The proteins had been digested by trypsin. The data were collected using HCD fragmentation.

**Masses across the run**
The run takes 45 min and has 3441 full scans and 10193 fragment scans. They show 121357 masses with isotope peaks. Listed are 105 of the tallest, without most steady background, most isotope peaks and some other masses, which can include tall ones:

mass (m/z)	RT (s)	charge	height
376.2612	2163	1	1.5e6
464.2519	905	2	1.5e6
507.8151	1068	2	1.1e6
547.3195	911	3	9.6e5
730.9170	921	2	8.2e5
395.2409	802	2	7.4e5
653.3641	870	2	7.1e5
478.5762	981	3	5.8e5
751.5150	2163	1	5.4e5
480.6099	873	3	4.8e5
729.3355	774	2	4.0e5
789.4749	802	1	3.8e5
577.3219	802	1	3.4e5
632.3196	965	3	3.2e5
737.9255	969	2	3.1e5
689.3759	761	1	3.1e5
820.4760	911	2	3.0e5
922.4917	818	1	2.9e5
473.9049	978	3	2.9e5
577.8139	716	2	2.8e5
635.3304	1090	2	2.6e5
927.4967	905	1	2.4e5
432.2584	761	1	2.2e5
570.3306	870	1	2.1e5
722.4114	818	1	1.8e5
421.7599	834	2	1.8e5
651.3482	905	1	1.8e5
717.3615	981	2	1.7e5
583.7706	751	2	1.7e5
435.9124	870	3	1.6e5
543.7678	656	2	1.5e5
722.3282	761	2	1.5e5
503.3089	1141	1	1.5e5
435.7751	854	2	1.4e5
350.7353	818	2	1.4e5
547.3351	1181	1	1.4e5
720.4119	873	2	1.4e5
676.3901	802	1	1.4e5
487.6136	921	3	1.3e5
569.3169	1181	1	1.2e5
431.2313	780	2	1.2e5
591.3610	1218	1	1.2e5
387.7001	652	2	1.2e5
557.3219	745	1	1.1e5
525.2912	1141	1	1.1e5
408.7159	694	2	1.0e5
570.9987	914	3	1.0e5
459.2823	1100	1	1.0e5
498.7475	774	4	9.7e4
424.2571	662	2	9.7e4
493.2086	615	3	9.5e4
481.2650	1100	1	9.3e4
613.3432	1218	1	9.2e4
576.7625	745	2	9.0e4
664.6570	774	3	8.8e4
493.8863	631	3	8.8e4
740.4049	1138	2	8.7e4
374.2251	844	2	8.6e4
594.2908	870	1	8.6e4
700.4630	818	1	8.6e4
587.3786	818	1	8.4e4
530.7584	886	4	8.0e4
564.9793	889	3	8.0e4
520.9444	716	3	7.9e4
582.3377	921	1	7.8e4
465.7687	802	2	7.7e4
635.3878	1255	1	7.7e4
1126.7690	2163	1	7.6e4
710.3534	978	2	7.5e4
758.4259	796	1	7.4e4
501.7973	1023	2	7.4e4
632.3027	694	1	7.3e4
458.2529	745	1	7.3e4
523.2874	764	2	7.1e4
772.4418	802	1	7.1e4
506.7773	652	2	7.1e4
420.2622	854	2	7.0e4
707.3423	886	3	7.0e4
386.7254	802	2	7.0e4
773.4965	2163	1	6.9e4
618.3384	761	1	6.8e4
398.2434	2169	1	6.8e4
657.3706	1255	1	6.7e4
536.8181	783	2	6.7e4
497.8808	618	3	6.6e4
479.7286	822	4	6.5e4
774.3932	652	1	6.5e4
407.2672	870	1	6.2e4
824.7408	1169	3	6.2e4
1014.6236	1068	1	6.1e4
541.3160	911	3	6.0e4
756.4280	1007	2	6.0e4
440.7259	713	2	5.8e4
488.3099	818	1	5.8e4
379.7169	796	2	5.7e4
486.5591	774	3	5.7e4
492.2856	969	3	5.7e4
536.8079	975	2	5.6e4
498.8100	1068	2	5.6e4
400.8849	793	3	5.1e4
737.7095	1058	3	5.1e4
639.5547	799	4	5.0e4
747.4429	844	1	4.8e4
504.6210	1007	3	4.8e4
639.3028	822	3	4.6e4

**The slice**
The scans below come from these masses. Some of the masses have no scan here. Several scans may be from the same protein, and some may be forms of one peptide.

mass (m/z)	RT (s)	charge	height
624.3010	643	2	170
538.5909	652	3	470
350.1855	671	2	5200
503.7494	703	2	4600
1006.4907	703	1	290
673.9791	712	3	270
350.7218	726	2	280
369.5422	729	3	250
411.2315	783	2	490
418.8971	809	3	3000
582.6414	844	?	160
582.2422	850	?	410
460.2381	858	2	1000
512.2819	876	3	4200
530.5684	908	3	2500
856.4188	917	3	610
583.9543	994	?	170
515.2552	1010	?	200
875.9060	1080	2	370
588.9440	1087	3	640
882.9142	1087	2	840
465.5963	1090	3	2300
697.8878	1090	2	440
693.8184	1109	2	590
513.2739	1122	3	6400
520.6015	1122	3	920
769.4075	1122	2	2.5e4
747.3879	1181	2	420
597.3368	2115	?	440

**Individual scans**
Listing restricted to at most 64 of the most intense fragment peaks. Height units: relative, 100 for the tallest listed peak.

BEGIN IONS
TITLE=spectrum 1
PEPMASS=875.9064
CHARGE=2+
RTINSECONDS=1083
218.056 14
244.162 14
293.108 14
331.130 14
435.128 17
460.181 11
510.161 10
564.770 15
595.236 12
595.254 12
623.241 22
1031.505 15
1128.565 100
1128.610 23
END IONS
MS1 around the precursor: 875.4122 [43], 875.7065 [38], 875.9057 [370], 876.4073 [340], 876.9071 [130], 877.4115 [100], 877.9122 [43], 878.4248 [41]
Labelled peaks: 1031.51 y9+, 1128.57 y10+, 564.77 y10++, 293.11 b2+, 510.16 b4+, 623.24 b5+, 435.13 b3-H2O+, 218.06 internal C[Carbamidomethyl]G
Match: EYC[Carbamidomethyl]GIPGEADEELLR, probability 90%

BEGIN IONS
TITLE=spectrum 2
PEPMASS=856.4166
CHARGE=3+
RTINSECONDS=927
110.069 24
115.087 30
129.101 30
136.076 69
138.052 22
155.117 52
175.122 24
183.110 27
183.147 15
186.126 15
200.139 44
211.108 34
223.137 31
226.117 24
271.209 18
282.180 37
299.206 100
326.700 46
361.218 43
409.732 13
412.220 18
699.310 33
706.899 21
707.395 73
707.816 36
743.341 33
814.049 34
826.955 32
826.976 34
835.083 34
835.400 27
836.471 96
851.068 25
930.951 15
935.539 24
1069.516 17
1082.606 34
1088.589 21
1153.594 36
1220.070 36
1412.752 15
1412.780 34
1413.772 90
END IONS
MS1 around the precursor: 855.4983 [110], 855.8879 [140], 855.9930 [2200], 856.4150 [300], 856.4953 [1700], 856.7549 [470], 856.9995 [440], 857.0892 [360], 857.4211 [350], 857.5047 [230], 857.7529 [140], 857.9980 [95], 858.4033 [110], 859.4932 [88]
Labelled peaks: 175.12 y1+, 326.70 y6++, 836.47 y8+, 935.54 y9+, 1153.59 y11+, 930.95 y16++, 1069.52 y18++, 1220.07 y21++, 835.40 b7+, 707.82 b11++, 743.34 b12++, 409.73 y8-H2O++, 1412.75 y13-NH3+, 412.22 b4-H2O+, 699.31 b11-NH3++, 835.08 prec-CH4SO+++, 110.07 imm H, 136.08 imm Y
Match: KSVDNYQE[Methyl]C[Carbamidomethyl]YLAM[Oxidation]VPSHAVVAR, probability 35%; else something else, probability 65%

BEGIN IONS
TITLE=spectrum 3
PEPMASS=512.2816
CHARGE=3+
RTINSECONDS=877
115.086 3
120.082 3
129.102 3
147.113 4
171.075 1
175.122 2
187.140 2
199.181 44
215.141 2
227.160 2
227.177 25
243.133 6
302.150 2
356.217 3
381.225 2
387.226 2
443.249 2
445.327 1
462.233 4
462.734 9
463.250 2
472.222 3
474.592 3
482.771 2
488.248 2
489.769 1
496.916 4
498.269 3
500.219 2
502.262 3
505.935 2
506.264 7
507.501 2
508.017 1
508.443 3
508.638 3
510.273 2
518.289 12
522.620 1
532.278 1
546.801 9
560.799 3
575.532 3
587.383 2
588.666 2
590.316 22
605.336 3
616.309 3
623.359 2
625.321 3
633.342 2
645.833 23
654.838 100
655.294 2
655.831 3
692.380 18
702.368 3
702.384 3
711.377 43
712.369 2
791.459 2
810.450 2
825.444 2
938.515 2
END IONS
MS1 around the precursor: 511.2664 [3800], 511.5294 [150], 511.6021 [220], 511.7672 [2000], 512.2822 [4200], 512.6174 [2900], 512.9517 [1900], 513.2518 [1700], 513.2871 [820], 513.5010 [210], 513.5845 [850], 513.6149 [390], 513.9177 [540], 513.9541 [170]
Labelled peaks: 175.12 y1+, 546.80 y9++, 590.32 y10++, 654.84 y11++, 711.38 y12++, 474.59 y12+++, 227.18 b2+, 356.22 b3+, 443.25 b4+, 623.36 b11++, 616.31 y5-H2O+, 645.83 y11-H2O++, 702.37 y12-H2O++, 199.18 a2+, 215.14 internal IT, 243.13 internal IE
Match: LIESLITMTSRDR, probability 90%

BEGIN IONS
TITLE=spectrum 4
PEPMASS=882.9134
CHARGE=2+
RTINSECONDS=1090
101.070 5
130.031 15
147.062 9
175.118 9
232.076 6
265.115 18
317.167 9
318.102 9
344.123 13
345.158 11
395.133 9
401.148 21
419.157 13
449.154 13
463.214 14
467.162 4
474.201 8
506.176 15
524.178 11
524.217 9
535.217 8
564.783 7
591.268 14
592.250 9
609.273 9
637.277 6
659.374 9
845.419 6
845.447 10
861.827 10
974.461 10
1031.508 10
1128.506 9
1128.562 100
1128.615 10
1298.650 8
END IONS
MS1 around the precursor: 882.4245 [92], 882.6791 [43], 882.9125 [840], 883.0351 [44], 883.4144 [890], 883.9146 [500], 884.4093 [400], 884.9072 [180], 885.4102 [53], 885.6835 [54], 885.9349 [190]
Compared with scan 1, the neutral mass is about 14.01 Da heavier. The peaks in common include scan 1's y9+, y10+ and y10++. Moved by the same mass: that scan's b4+ to 524.18.
Labelled peaks: 175.12 y1+, 659.37 y5+, 845.45 y7+, 974.46 y8+, 1031.51 y9+, 1128.56 y10+, 564.78 y10++, 1298.65 y12+, 467.16 b3+, 524.18 b4+, 637.28 b5+, 449.15 b3-H2O+, 506.18 b4-H2O+, 609.27 a5+
Match: E[Methyl]YC[Carbamidomethyl]GIPGEADEELLR, probability 90%

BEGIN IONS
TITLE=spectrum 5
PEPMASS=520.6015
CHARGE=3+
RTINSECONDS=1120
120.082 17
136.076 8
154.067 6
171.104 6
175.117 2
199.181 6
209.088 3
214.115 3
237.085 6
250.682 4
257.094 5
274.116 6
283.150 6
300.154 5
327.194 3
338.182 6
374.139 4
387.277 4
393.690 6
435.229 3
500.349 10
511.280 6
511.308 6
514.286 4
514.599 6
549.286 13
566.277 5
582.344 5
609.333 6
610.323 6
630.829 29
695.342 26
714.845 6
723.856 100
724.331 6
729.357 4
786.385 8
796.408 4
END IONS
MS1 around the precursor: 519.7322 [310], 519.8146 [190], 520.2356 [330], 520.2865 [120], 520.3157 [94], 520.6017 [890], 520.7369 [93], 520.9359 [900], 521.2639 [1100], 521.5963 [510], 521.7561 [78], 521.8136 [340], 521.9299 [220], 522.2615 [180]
Labelled peaks: 175.12 y1+, 387.28 y3+, 500.35 y4+, 250.68 y4++, 549.29 y9++, 630.83 y10++, 695.34 y11++, 723.86 y12++, 300.15 b3+, 714.85 y12-H2O++, 514.60 prec-H2O+++, 120.08 imm F, 136.08 imm Y
Match: LGEYGFQNELIVR, carrying a sodium ion in place of a proton (+21.982 Da) at an undetermined site, probability 90%

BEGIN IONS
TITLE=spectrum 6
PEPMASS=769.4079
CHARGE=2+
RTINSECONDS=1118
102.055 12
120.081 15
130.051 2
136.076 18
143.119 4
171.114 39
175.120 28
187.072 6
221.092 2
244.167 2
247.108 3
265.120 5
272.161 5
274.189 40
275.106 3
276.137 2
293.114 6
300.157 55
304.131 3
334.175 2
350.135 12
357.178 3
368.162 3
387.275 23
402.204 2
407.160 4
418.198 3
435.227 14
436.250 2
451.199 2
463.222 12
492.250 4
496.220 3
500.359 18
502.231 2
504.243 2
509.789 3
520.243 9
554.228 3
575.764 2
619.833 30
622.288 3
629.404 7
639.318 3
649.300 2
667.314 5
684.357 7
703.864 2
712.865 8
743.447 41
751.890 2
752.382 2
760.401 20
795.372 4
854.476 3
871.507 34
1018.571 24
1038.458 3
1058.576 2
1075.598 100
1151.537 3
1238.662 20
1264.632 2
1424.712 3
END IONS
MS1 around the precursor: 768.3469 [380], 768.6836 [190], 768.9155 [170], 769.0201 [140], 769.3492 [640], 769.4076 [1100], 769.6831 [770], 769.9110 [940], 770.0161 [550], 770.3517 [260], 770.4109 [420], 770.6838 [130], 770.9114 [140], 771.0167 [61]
Compared with scan 5, the neutral mass is about 21.98 Da lighter. Recurring here: scan 5's b3+, y1+, y3+ and y4+. Shifted by that mass, divided by the ion's charge: scan 5's y10++ to 619.83, y11++ to 684.36, y12++ to 712.87.
Labelled peaks: 175.12 y1+, 274.19 y2+, 387.28 y3+, 500.36 y4+, 629.40 y5+, 743.45 y6+, 871.51 y7+, 436.25 y7++, 1018.57 y8+, 509.79 y8++, 1075.60 y9+, 1238.66 y10+, 619.83 y10++, 684.36 y11++, 1424.71 y12+, 712.87 y12++, 171.11 b2+, 300.16 b3+, 463.22 b4+, 520.24 b5+, 667.31 b6+, 795.37 b7+, 1038.46 b9+, 1151.54 b10+, 1264.63 b11+, 854.48 y7-NH3+, 1058.58 y9-NH3+, 703.86 y12-H2O++, 502.23 b5-H2O+, 649.30 b6-H2O+, 143.12 a2+, 272.16 a3+, 435.23 a4+, 492.25 a5+, 639.32 a6+, 760.40 prec-H2O++, 187.07 internal GE, 221.09 internal YG, 265.12 internal EY-CO, 275.11 internal EY-H2O, 276.14 internal FQ, 293.11 internal EY, 350.14 internal GEY, 357.18 internal NEL, 368.16 internal YGF, 407.16 internal GEYG, 496.22 internal YGFQ, 102.06 imm E, 120.08 imm F, 136.08 imm Y
Match: LGEYGFQNELIVR, probability 99%

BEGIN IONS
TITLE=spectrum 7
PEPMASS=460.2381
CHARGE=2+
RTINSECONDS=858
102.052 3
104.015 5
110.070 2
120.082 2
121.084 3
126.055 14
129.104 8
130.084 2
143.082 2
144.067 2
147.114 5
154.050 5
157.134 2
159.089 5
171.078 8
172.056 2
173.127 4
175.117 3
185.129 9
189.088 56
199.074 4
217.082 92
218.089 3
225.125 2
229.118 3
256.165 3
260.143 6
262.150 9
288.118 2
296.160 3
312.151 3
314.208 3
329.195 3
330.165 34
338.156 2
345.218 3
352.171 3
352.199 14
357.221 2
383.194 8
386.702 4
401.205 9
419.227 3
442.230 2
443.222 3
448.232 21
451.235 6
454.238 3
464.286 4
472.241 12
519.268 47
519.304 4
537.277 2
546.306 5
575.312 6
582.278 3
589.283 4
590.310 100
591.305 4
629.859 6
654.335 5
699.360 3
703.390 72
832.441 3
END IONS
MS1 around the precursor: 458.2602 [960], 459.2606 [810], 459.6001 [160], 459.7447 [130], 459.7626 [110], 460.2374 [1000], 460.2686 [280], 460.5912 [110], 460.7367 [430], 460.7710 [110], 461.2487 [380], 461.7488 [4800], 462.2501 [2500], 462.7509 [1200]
Labelled peaks: 175.12 y1+, 262.15 y2+, 448.23 y3+, 519.27 y4+, 590.31 y5+, 703.39 y6+, 352.20 y6++, 832.44 y7+, 217.08 b2+, 330.17 b3+, 401.21 b4+, 472.24 b5+, 199.07 b2-H2O+, 312.15 b3-H2O+, 383.19 b4-H2O+, 454.24 b5-H2O+, 189.09 a2+, 451.24 prec-H2O++, 143.08 internal AA, 157.13 internal LA-CO, 185.13 internal LA, 256.17 internal LAA, 159.09 imm W
Match: SELAAWSR, probability 99%

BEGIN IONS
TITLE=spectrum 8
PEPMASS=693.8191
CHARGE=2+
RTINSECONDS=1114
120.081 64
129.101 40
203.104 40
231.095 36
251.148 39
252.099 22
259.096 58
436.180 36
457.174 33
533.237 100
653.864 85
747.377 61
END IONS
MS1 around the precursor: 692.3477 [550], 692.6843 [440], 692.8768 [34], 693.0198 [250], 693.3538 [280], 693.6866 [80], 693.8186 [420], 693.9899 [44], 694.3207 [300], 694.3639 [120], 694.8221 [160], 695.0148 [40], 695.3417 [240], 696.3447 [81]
Labelled peaks: -
Match: not identified

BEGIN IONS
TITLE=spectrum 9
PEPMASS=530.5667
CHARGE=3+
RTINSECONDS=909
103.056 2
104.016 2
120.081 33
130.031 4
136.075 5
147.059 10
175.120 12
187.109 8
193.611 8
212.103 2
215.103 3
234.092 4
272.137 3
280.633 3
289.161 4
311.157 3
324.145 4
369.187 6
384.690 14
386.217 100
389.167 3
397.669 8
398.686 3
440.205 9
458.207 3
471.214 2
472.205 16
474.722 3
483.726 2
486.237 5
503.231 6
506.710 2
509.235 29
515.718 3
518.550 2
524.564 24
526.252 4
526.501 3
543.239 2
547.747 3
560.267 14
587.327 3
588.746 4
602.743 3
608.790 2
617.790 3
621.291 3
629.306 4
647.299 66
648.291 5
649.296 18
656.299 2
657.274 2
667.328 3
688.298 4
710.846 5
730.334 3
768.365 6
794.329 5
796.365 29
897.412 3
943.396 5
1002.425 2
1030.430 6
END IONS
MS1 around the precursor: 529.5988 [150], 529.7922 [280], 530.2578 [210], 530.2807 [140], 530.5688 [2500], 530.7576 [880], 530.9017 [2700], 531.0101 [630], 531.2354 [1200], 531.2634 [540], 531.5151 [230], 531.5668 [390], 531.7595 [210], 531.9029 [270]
Labelled peaks: 175.12 y1+, 289.16 y2+, 386.22 y3+, 193.61 y3++, 560.27 y4+, 280.63 y4++, 647.30 y5+, 324.15 y5++, 794.33 y6+, 397.67 y6++, 688.30 y10++, 215.10 b2+, 486.24 b4+, 649.30 b5+, 796.37 b6+, 398.69 b6++, 943.40 b7+, 472.21 b7++, 1030.43 b8+, 515.72 b8++, 602.74 b9++, 272.14 y2-NH3+, 369.19 y3-NH3+, 543.24 y4-NH3+, 730.33 y6-CH4SO+, 656.30 y10-CH4SO++, 506.71 b8-H2O++, 187.11 a2+, 768.37 a6+, 509.24 prec-CH4SO+++, 524.56 prec-H2O+++, 212.10 internal PN, 120.08 imm F, 136.08 imm Y
Match: DVRDYFM[Oxidation]SC[Propionamide]PNR, probability 90%

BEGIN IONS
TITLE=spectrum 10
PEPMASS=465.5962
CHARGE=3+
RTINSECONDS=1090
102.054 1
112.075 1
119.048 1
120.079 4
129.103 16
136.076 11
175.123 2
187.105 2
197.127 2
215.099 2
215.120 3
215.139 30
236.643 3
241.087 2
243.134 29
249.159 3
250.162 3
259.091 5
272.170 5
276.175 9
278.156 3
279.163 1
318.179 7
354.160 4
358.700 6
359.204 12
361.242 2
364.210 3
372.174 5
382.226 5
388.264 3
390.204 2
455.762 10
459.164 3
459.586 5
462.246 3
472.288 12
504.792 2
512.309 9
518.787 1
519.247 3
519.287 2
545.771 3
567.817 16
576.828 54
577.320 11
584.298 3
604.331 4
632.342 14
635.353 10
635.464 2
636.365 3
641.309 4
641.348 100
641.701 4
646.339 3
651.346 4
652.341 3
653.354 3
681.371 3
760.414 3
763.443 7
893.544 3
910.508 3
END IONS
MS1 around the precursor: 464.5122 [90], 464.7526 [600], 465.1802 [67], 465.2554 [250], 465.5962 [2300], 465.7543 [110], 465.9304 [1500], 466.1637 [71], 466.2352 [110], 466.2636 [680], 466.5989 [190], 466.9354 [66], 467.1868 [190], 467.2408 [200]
Labelled peaks: 272.17 y2+, 359.20 y3+, 472.29 y4+, 236.64 y4++, 635.35 y5+, 318.18 y5++, 763.44 y6+, 382.23 y6++, 910.51 y7+, 455.76 y7++, 512.31 y8++, 576.83 y9++, 641.35 y10++, 243.13 b2+, 372.17 b3+, 760.41 b6+, 462.25 b7++, 518.79 b8++, 567.82 y9-H2O++, 632.34 y10-H2O++, 354.16 b3-H2O+, 215.14 a2+, 459.59 prec-H2O+++, 259.09 internal EE, 390.20 internal ELF, 519.25 internal EELF, 102.05 imm E, 120.08 imm F, 136.08 imm Y
Match: IEELFKYLSPR, probability 99%

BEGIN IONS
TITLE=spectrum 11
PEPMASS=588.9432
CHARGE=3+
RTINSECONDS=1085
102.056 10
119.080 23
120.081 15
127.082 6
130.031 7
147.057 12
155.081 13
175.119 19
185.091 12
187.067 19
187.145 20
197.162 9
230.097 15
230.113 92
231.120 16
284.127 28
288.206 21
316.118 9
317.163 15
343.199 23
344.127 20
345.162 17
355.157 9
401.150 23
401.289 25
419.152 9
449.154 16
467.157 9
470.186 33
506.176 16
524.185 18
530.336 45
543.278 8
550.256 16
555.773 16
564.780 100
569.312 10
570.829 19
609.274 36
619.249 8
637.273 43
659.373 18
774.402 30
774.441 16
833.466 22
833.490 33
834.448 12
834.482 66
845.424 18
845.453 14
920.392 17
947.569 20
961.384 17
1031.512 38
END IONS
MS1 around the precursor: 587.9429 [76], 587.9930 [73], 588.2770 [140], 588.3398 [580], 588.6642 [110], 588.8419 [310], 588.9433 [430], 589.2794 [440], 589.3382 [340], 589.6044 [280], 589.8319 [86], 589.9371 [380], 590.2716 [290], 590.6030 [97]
Same neutral mass as scan 4, in a different charge state and at about the same time. Recurring here: scan 4's b3+, b4+, b5+, y1+, y5+, y9+ and y10++.
Labelled peaks: 175.12 y1+, 288.21 y2+, 401.29 y3+, 530.34 y4+, 659.37 y5+, 774.40 y6+, 845.42 y7+, 1031.51 y9+, 564.78 y10++, 467.16 b3+, 524.19 b4+, 637.27 b5+, 920.39 b8+, 555.77 y10-H2O++, 449.15 b3-H2O+, 506.18 b4-H2O+, 619.25 b5-H2O+, 609.27 a5+, 284.13 internal PGE, 316.12 internal EAD, 102.06 imm E
Match: E[Methyl]YC[Carbamidomethyl]GIPGEADEELLR, probability 90%

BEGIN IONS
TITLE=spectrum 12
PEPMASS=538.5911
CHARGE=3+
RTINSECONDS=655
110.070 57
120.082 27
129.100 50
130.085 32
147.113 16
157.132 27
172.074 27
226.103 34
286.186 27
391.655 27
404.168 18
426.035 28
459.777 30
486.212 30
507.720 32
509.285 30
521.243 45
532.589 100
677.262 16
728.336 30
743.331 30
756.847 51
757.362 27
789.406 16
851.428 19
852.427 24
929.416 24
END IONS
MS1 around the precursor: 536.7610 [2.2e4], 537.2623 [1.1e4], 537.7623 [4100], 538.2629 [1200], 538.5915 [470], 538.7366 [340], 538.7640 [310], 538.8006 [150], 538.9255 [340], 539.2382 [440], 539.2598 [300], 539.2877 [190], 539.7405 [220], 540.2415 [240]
Labelled peaks: 147.11 y1+, 789.41 y6+, 521.24 y8++, 728.34 y11++, 756.85 y12++, 129.10 y1-H2O+, 130.09 y1-NH3+, 404.17 b7-H2O++, 532.59 prec-H2O+++, 110.07 imm H, 120.08 imm F
Match: TGEERHDC[Propionamide]FLAHK, probability 35%; else something else, probability 65%

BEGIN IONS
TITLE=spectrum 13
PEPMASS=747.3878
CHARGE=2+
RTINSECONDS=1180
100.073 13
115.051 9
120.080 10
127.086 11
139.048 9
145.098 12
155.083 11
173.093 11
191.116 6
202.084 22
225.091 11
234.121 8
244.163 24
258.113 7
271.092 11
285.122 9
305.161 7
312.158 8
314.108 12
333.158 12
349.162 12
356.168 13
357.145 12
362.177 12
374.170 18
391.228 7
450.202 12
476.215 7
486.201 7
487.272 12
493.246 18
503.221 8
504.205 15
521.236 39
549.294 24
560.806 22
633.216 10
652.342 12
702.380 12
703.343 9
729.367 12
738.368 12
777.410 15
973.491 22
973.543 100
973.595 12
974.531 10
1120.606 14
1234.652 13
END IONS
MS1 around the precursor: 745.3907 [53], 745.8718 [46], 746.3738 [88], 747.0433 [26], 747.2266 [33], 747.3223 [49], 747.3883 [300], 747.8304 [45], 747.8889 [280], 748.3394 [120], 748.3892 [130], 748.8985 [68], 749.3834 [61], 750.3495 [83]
Labelled peaks: 244.16 y2+, 391.23 y3+, 549.29 y5+, 777.41 y7+, 973.54 y9+, 487.27 y9++, 1120.61 y10+, 560.81 y10++, 1234.65 y11+, 173.09 b2+, 374.17 b4+, 521.24 b5+, 652.34 y12-H2O++, 703.34 y13-NH3++, 155.08 b2-H2O+, 357.15 b4-NH3+, 503.22 b5-H2O+, 504.21 b5-NH3+, 145.10 a2+, 738.37 prec-H2O++, 202.08 internal SN, 312.16 internal PVD, 450.20 internal TSNF, 120.08 imm F
Match: ATSNFPVDLSAFPK, probability 99%

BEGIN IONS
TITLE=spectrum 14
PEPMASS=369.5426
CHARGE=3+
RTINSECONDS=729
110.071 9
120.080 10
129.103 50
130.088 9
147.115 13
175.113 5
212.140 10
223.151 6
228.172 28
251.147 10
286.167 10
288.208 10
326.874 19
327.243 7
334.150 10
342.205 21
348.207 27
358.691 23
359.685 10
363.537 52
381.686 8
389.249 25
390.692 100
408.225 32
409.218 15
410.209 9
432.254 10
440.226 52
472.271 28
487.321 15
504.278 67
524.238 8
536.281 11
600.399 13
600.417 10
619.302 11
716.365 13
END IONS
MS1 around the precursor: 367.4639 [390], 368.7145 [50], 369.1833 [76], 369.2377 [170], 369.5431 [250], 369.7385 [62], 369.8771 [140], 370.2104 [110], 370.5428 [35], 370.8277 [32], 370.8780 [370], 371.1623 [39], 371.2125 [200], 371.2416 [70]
Labelled peaks: 288.21 y2+, 389.25 y3+, 536.28 y4+, 390.69 y6++, 440.23 y7++, 504.28 y8++, 228.17 b2+, 327.24 b3+, 286.17 b5++, 359.69 b6++, 410.21 b7++, 358.69 y6-CH4SO++, 381.69 y6-H2O++, 408.23 y7-CH4SO++, 472.27 y8-CH4SO++, 348.21 prec-CH4SO+++, 363.54 prec-H2O+++
Match: VKVPM[Oxidation]M[Oxidation]TLR, probability 98%

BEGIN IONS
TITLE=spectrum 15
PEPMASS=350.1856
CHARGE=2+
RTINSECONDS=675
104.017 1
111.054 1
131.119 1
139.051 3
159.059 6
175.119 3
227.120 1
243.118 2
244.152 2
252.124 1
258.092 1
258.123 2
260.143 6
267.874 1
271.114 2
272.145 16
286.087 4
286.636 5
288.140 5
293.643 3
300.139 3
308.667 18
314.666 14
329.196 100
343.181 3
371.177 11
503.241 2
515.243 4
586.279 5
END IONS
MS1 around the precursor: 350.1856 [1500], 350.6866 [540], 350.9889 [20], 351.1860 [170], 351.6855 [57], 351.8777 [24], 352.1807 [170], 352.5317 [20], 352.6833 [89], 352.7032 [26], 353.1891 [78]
Labelled peaks: -
Match: no reliable match

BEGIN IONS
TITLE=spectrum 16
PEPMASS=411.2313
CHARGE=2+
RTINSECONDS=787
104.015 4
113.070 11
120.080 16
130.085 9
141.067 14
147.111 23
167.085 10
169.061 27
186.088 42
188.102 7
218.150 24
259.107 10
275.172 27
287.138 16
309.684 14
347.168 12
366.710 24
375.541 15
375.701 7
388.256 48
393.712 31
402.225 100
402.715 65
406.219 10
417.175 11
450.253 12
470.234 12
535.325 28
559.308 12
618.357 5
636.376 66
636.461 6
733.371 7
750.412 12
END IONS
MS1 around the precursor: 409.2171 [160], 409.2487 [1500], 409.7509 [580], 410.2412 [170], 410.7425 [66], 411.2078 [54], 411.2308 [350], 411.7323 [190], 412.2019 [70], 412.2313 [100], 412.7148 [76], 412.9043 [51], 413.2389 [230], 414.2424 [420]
Labelled peaks: 147.11 y1+, 218.15 y2+, 275.17 y3+, 388.26 y4+, 535.33 y5+, 636.38 y6+, 750.41 y7+, 186.09 b2+, 287.14 b3+, 130.09 y1-NH3+, 618.36 y6-H2O+, 309.68 y6-H2O++, 366.71 y7-H2O++, 169.06 b2-NH3+, 417.18 b4-NH3+, 402.23 prec-H2O++, 402.72 prec-NH3++, 120.08 imm F
Match: ANTFLGAK, probability 99%

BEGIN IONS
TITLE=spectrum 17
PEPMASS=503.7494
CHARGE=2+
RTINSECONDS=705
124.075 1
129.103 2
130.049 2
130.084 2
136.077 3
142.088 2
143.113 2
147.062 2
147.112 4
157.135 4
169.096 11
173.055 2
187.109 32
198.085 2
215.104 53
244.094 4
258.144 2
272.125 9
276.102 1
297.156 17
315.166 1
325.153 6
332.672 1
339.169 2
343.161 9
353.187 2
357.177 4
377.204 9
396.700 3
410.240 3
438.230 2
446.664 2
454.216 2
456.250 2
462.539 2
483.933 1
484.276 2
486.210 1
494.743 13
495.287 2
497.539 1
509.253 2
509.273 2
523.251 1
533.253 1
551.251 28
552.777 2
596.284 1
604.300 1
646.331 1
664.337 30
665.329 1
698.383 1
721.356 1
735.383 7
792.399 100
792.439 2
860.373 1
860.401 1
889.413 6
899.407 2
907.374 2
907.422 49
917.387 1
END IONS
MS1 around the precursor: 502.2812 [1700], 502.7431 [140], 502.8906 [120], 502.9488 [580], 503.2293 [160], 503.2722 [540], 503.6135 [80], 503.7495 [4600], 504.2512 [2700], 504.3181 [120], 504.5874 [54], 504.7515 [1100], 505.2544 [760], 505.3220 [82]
Labelled peaks: 147.11 y1+, 377.20 y3+, 551.25 y4+, 664.34 y5+, 332.67 y5++, 735.38 y6+, 792.40 y7+, 396.70 y7++, 907.42 y8+, 454.22 y8++, 215.10 b2+, 272.13 b3+, 343.16 b4+, 456.25 b5+, 860.37 b8+, 129.10 y1-H2O+, 130.08 y1-NH3+, 258.14 y2-H2O+, 646.33 y5-H2O+, 889.41 y8-H2O+, 325.15 b4-H2O+, 438.23 b5-H2O+, 187.11 a2+, 315.17 a4+, 494.74 prec-H2O++, 173.06 internal DG, 244.09 internal DGA, 276.10 internal C[Propionamide]T, 357.18 internal DGAL
Match: VDGALC[Propionamide]TEK, probability 90%

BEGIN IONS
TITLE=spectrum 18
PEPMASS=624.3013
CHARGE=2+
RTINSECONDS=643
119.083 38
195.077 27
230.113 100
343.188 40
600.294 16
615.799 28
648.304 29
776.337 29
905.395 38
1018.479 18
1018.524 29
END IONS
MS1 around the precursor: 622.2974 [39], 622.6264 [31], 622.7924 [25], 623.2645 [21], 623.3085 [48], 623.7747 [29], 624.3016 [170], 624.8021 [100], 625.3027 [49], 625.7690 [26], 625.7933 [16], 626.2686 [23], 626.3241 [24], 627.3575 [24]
Labelled peaks: 905.40 y7+, 1018.48 y8+, 230.11 b2+, 600.29 b5+
Match: TQIEQTNEER, probability 90%

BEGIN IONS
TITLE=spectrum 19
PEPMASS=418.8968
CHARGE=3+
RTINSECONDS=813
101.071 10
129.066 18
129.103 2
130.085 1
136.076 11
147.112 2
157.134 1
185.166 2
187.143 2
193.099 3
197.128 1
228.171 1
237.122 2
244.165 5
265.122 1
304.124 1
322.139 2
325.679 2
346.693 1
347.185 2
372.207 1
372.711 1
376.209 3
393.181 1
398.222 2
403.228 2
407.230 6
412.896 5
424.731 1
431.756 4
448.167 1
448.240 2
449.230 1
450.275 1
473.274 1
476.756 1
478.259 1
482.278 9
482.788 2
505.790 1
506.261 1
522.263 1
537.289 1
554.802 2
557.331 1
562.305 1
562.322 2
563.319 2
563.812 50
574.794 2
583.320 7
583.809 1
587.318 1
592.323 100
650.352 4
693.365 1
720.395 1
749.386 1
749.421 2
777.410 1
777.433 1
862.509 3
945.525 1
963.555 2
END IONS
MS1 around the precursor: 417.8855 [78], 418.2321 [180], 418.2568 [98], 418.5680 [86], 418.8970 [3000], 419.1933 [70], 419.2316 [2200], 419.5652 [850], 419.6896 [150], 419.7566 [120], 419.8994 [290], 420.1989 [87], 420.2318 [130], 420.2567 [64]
Labelled peaks: 147.11 y1+, 244.17 y2+, 407.23 y3+, 522.26 y4+, 650.35 y5+, 325.68 y5++, 749.42 y6+, 862.51 y7+, 431.76 y7++, 963.56 y8+, 482.28 y8++, 563.81 y9++, 376.21 y9+++, 592.32 y10++, 129.07 b2+, 393.18 b4+, 506.26 b5+, 424.73 b8++, 129.10 y1-H2O+, 130.09 y1-NH3+, 473.27 y8-H2O++, 554.80 y9-H2O++, 583.32 y10-H2O++, 583.81 y10-NH3++, 587.32 b6-H2O+, 101.07 a2+, 412.90 prec-H2O+++, 228.17 internal VK, 237.12 internal YT-CO, 265.12 internal YT, 322.14 internal GYT, 136.08 imm Y
Match: AGYTLVKDYPK, probability 99%

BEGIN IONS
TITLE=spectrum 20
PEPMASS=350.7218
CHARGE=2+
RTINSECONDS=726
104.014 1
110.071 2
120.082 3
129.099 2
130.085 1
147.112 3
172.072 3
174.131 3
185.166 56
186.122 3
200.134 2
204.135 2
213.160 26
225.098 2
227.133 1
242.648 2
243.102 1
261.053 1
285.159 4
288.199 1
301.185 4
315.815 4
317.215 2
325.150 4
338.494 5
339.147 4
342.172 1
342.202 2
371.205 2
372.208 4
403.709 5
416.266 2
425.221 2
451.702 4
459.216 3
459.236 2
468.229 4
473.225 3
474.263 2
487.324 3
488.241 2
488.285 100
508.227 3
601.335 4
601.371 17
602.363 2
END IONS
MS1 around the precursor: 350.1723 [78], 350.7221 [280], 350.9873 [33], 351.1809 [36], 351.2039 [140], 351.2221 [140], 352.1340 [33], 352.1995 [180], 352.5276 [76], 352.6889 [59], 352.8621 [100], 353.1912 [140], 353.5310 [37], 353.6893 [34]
Labelled peaks: 147.11 y1+, 204.14 y2+, 317.22 y3+, 488.29 y5+, 601.37 y6+, 301.19 y6++, 213.16 b2+, 130.09 y1-NH3+, 186.12 y2-H2O+, 185.17 a2+, 342.20 prec-NH3++, 172.07 internal GN, 285.16 internal IGN
Match: VIGNIGK, probability 95%

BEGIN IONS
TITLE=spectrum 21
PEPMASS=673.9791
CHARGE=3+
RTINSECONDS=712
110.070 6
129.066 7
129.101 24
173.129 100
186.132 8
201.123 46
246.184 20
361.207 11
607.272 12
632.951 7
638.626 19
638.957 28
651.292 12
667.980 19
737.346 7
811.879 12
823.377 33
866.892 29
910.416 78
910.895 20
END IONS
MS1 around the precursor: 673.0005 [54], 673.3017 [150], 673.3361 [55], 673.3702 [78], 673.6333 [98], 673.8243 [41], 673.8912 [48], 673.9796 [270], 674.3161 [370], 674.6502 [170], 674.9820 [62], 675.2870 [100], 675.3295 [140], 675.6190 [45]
Labelled peaks: 246.18 y2+, 361.21 y3+, 737.35 y13++, 823.38 y15++, 866.89 y16++, 910.42 y17++, 607.27 y17+++, 201.12 b2+, 129.10 y1-H2O+, 173.13 a2+, 667.98 prec-H2O+++, 110.07 imm H
Match: SLSSGDTGE[Methyl]C[Carbamidomethyl]TDKAHVDVK, probability 15%; else SLSSGDTGEC[Carbamidomethyl]TD[Methyl]KAHVDVK, probability 10%; else SLSSGDTGEC[Carbamidomethyl]TDK[Methyl]AHVDVK, probability 5%; else something else, probability 70%
Same sequence; the site is what is uncertain.

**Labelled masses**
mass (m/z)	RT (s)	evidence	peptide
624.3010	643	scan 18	TQIEQTNEER
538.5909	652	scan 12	TGEERHDC[Propionamide]FLAHK (only a guess)
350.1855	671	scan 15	unknown
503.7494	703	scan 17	VDGALC[Propionamide]TEK
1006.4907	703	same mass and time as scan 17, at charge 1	VDGALC[Propionamide]TEK
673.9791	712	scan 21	SLSSGDTGE[Methyl]C[Carbamidomethyl]TDKAHVDVK (only a guess)
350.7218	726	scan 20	VIGNIGK
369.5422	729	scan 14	VKVPM[Oxidation]M[Oxidation]TLR
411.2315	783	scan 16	ANTFLGAK
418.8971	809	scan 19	AGYTLVKDYPK
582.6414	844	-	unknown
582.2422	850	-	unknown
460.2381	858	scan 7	SELAAWSR
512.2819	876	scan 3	LIESLITMTSRDR
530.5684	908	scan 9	DVRDYFM[Oxidation]SC[Propionamide]PNR
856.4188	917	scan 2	KSVDNYQE[Methyl]C[Carbamidomethyl]YLAM[Oxidation]VPSHAVVAR (only a guess)
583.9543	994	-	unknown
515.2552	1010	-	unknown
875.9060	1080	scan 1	EYC[Carbamidomethyl]GIPGEADEELLR
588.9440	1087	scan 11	E[Methyl]YC[Carbamidomethyl]GIPGEADEELLR
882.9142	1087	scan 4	E[Methyl]YC[Carbamidomethyl]GIPGEADEELLR
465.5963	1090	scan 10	IEELFKYLSPR
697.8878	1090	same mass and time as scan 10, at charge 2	IEELFKYLSPR
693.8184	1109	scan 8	unknown
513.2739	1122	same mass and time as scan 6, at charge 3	LGEYGFQNELIVR
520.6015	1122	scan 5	LGEYGFQNELIVR and a sodium ion in place of a proton (+21.982 Da), position not fixed by the fragments
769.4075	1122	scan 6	LGEYGFQNELIVR
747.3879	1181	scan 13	ATSNFPVDLSAFPK
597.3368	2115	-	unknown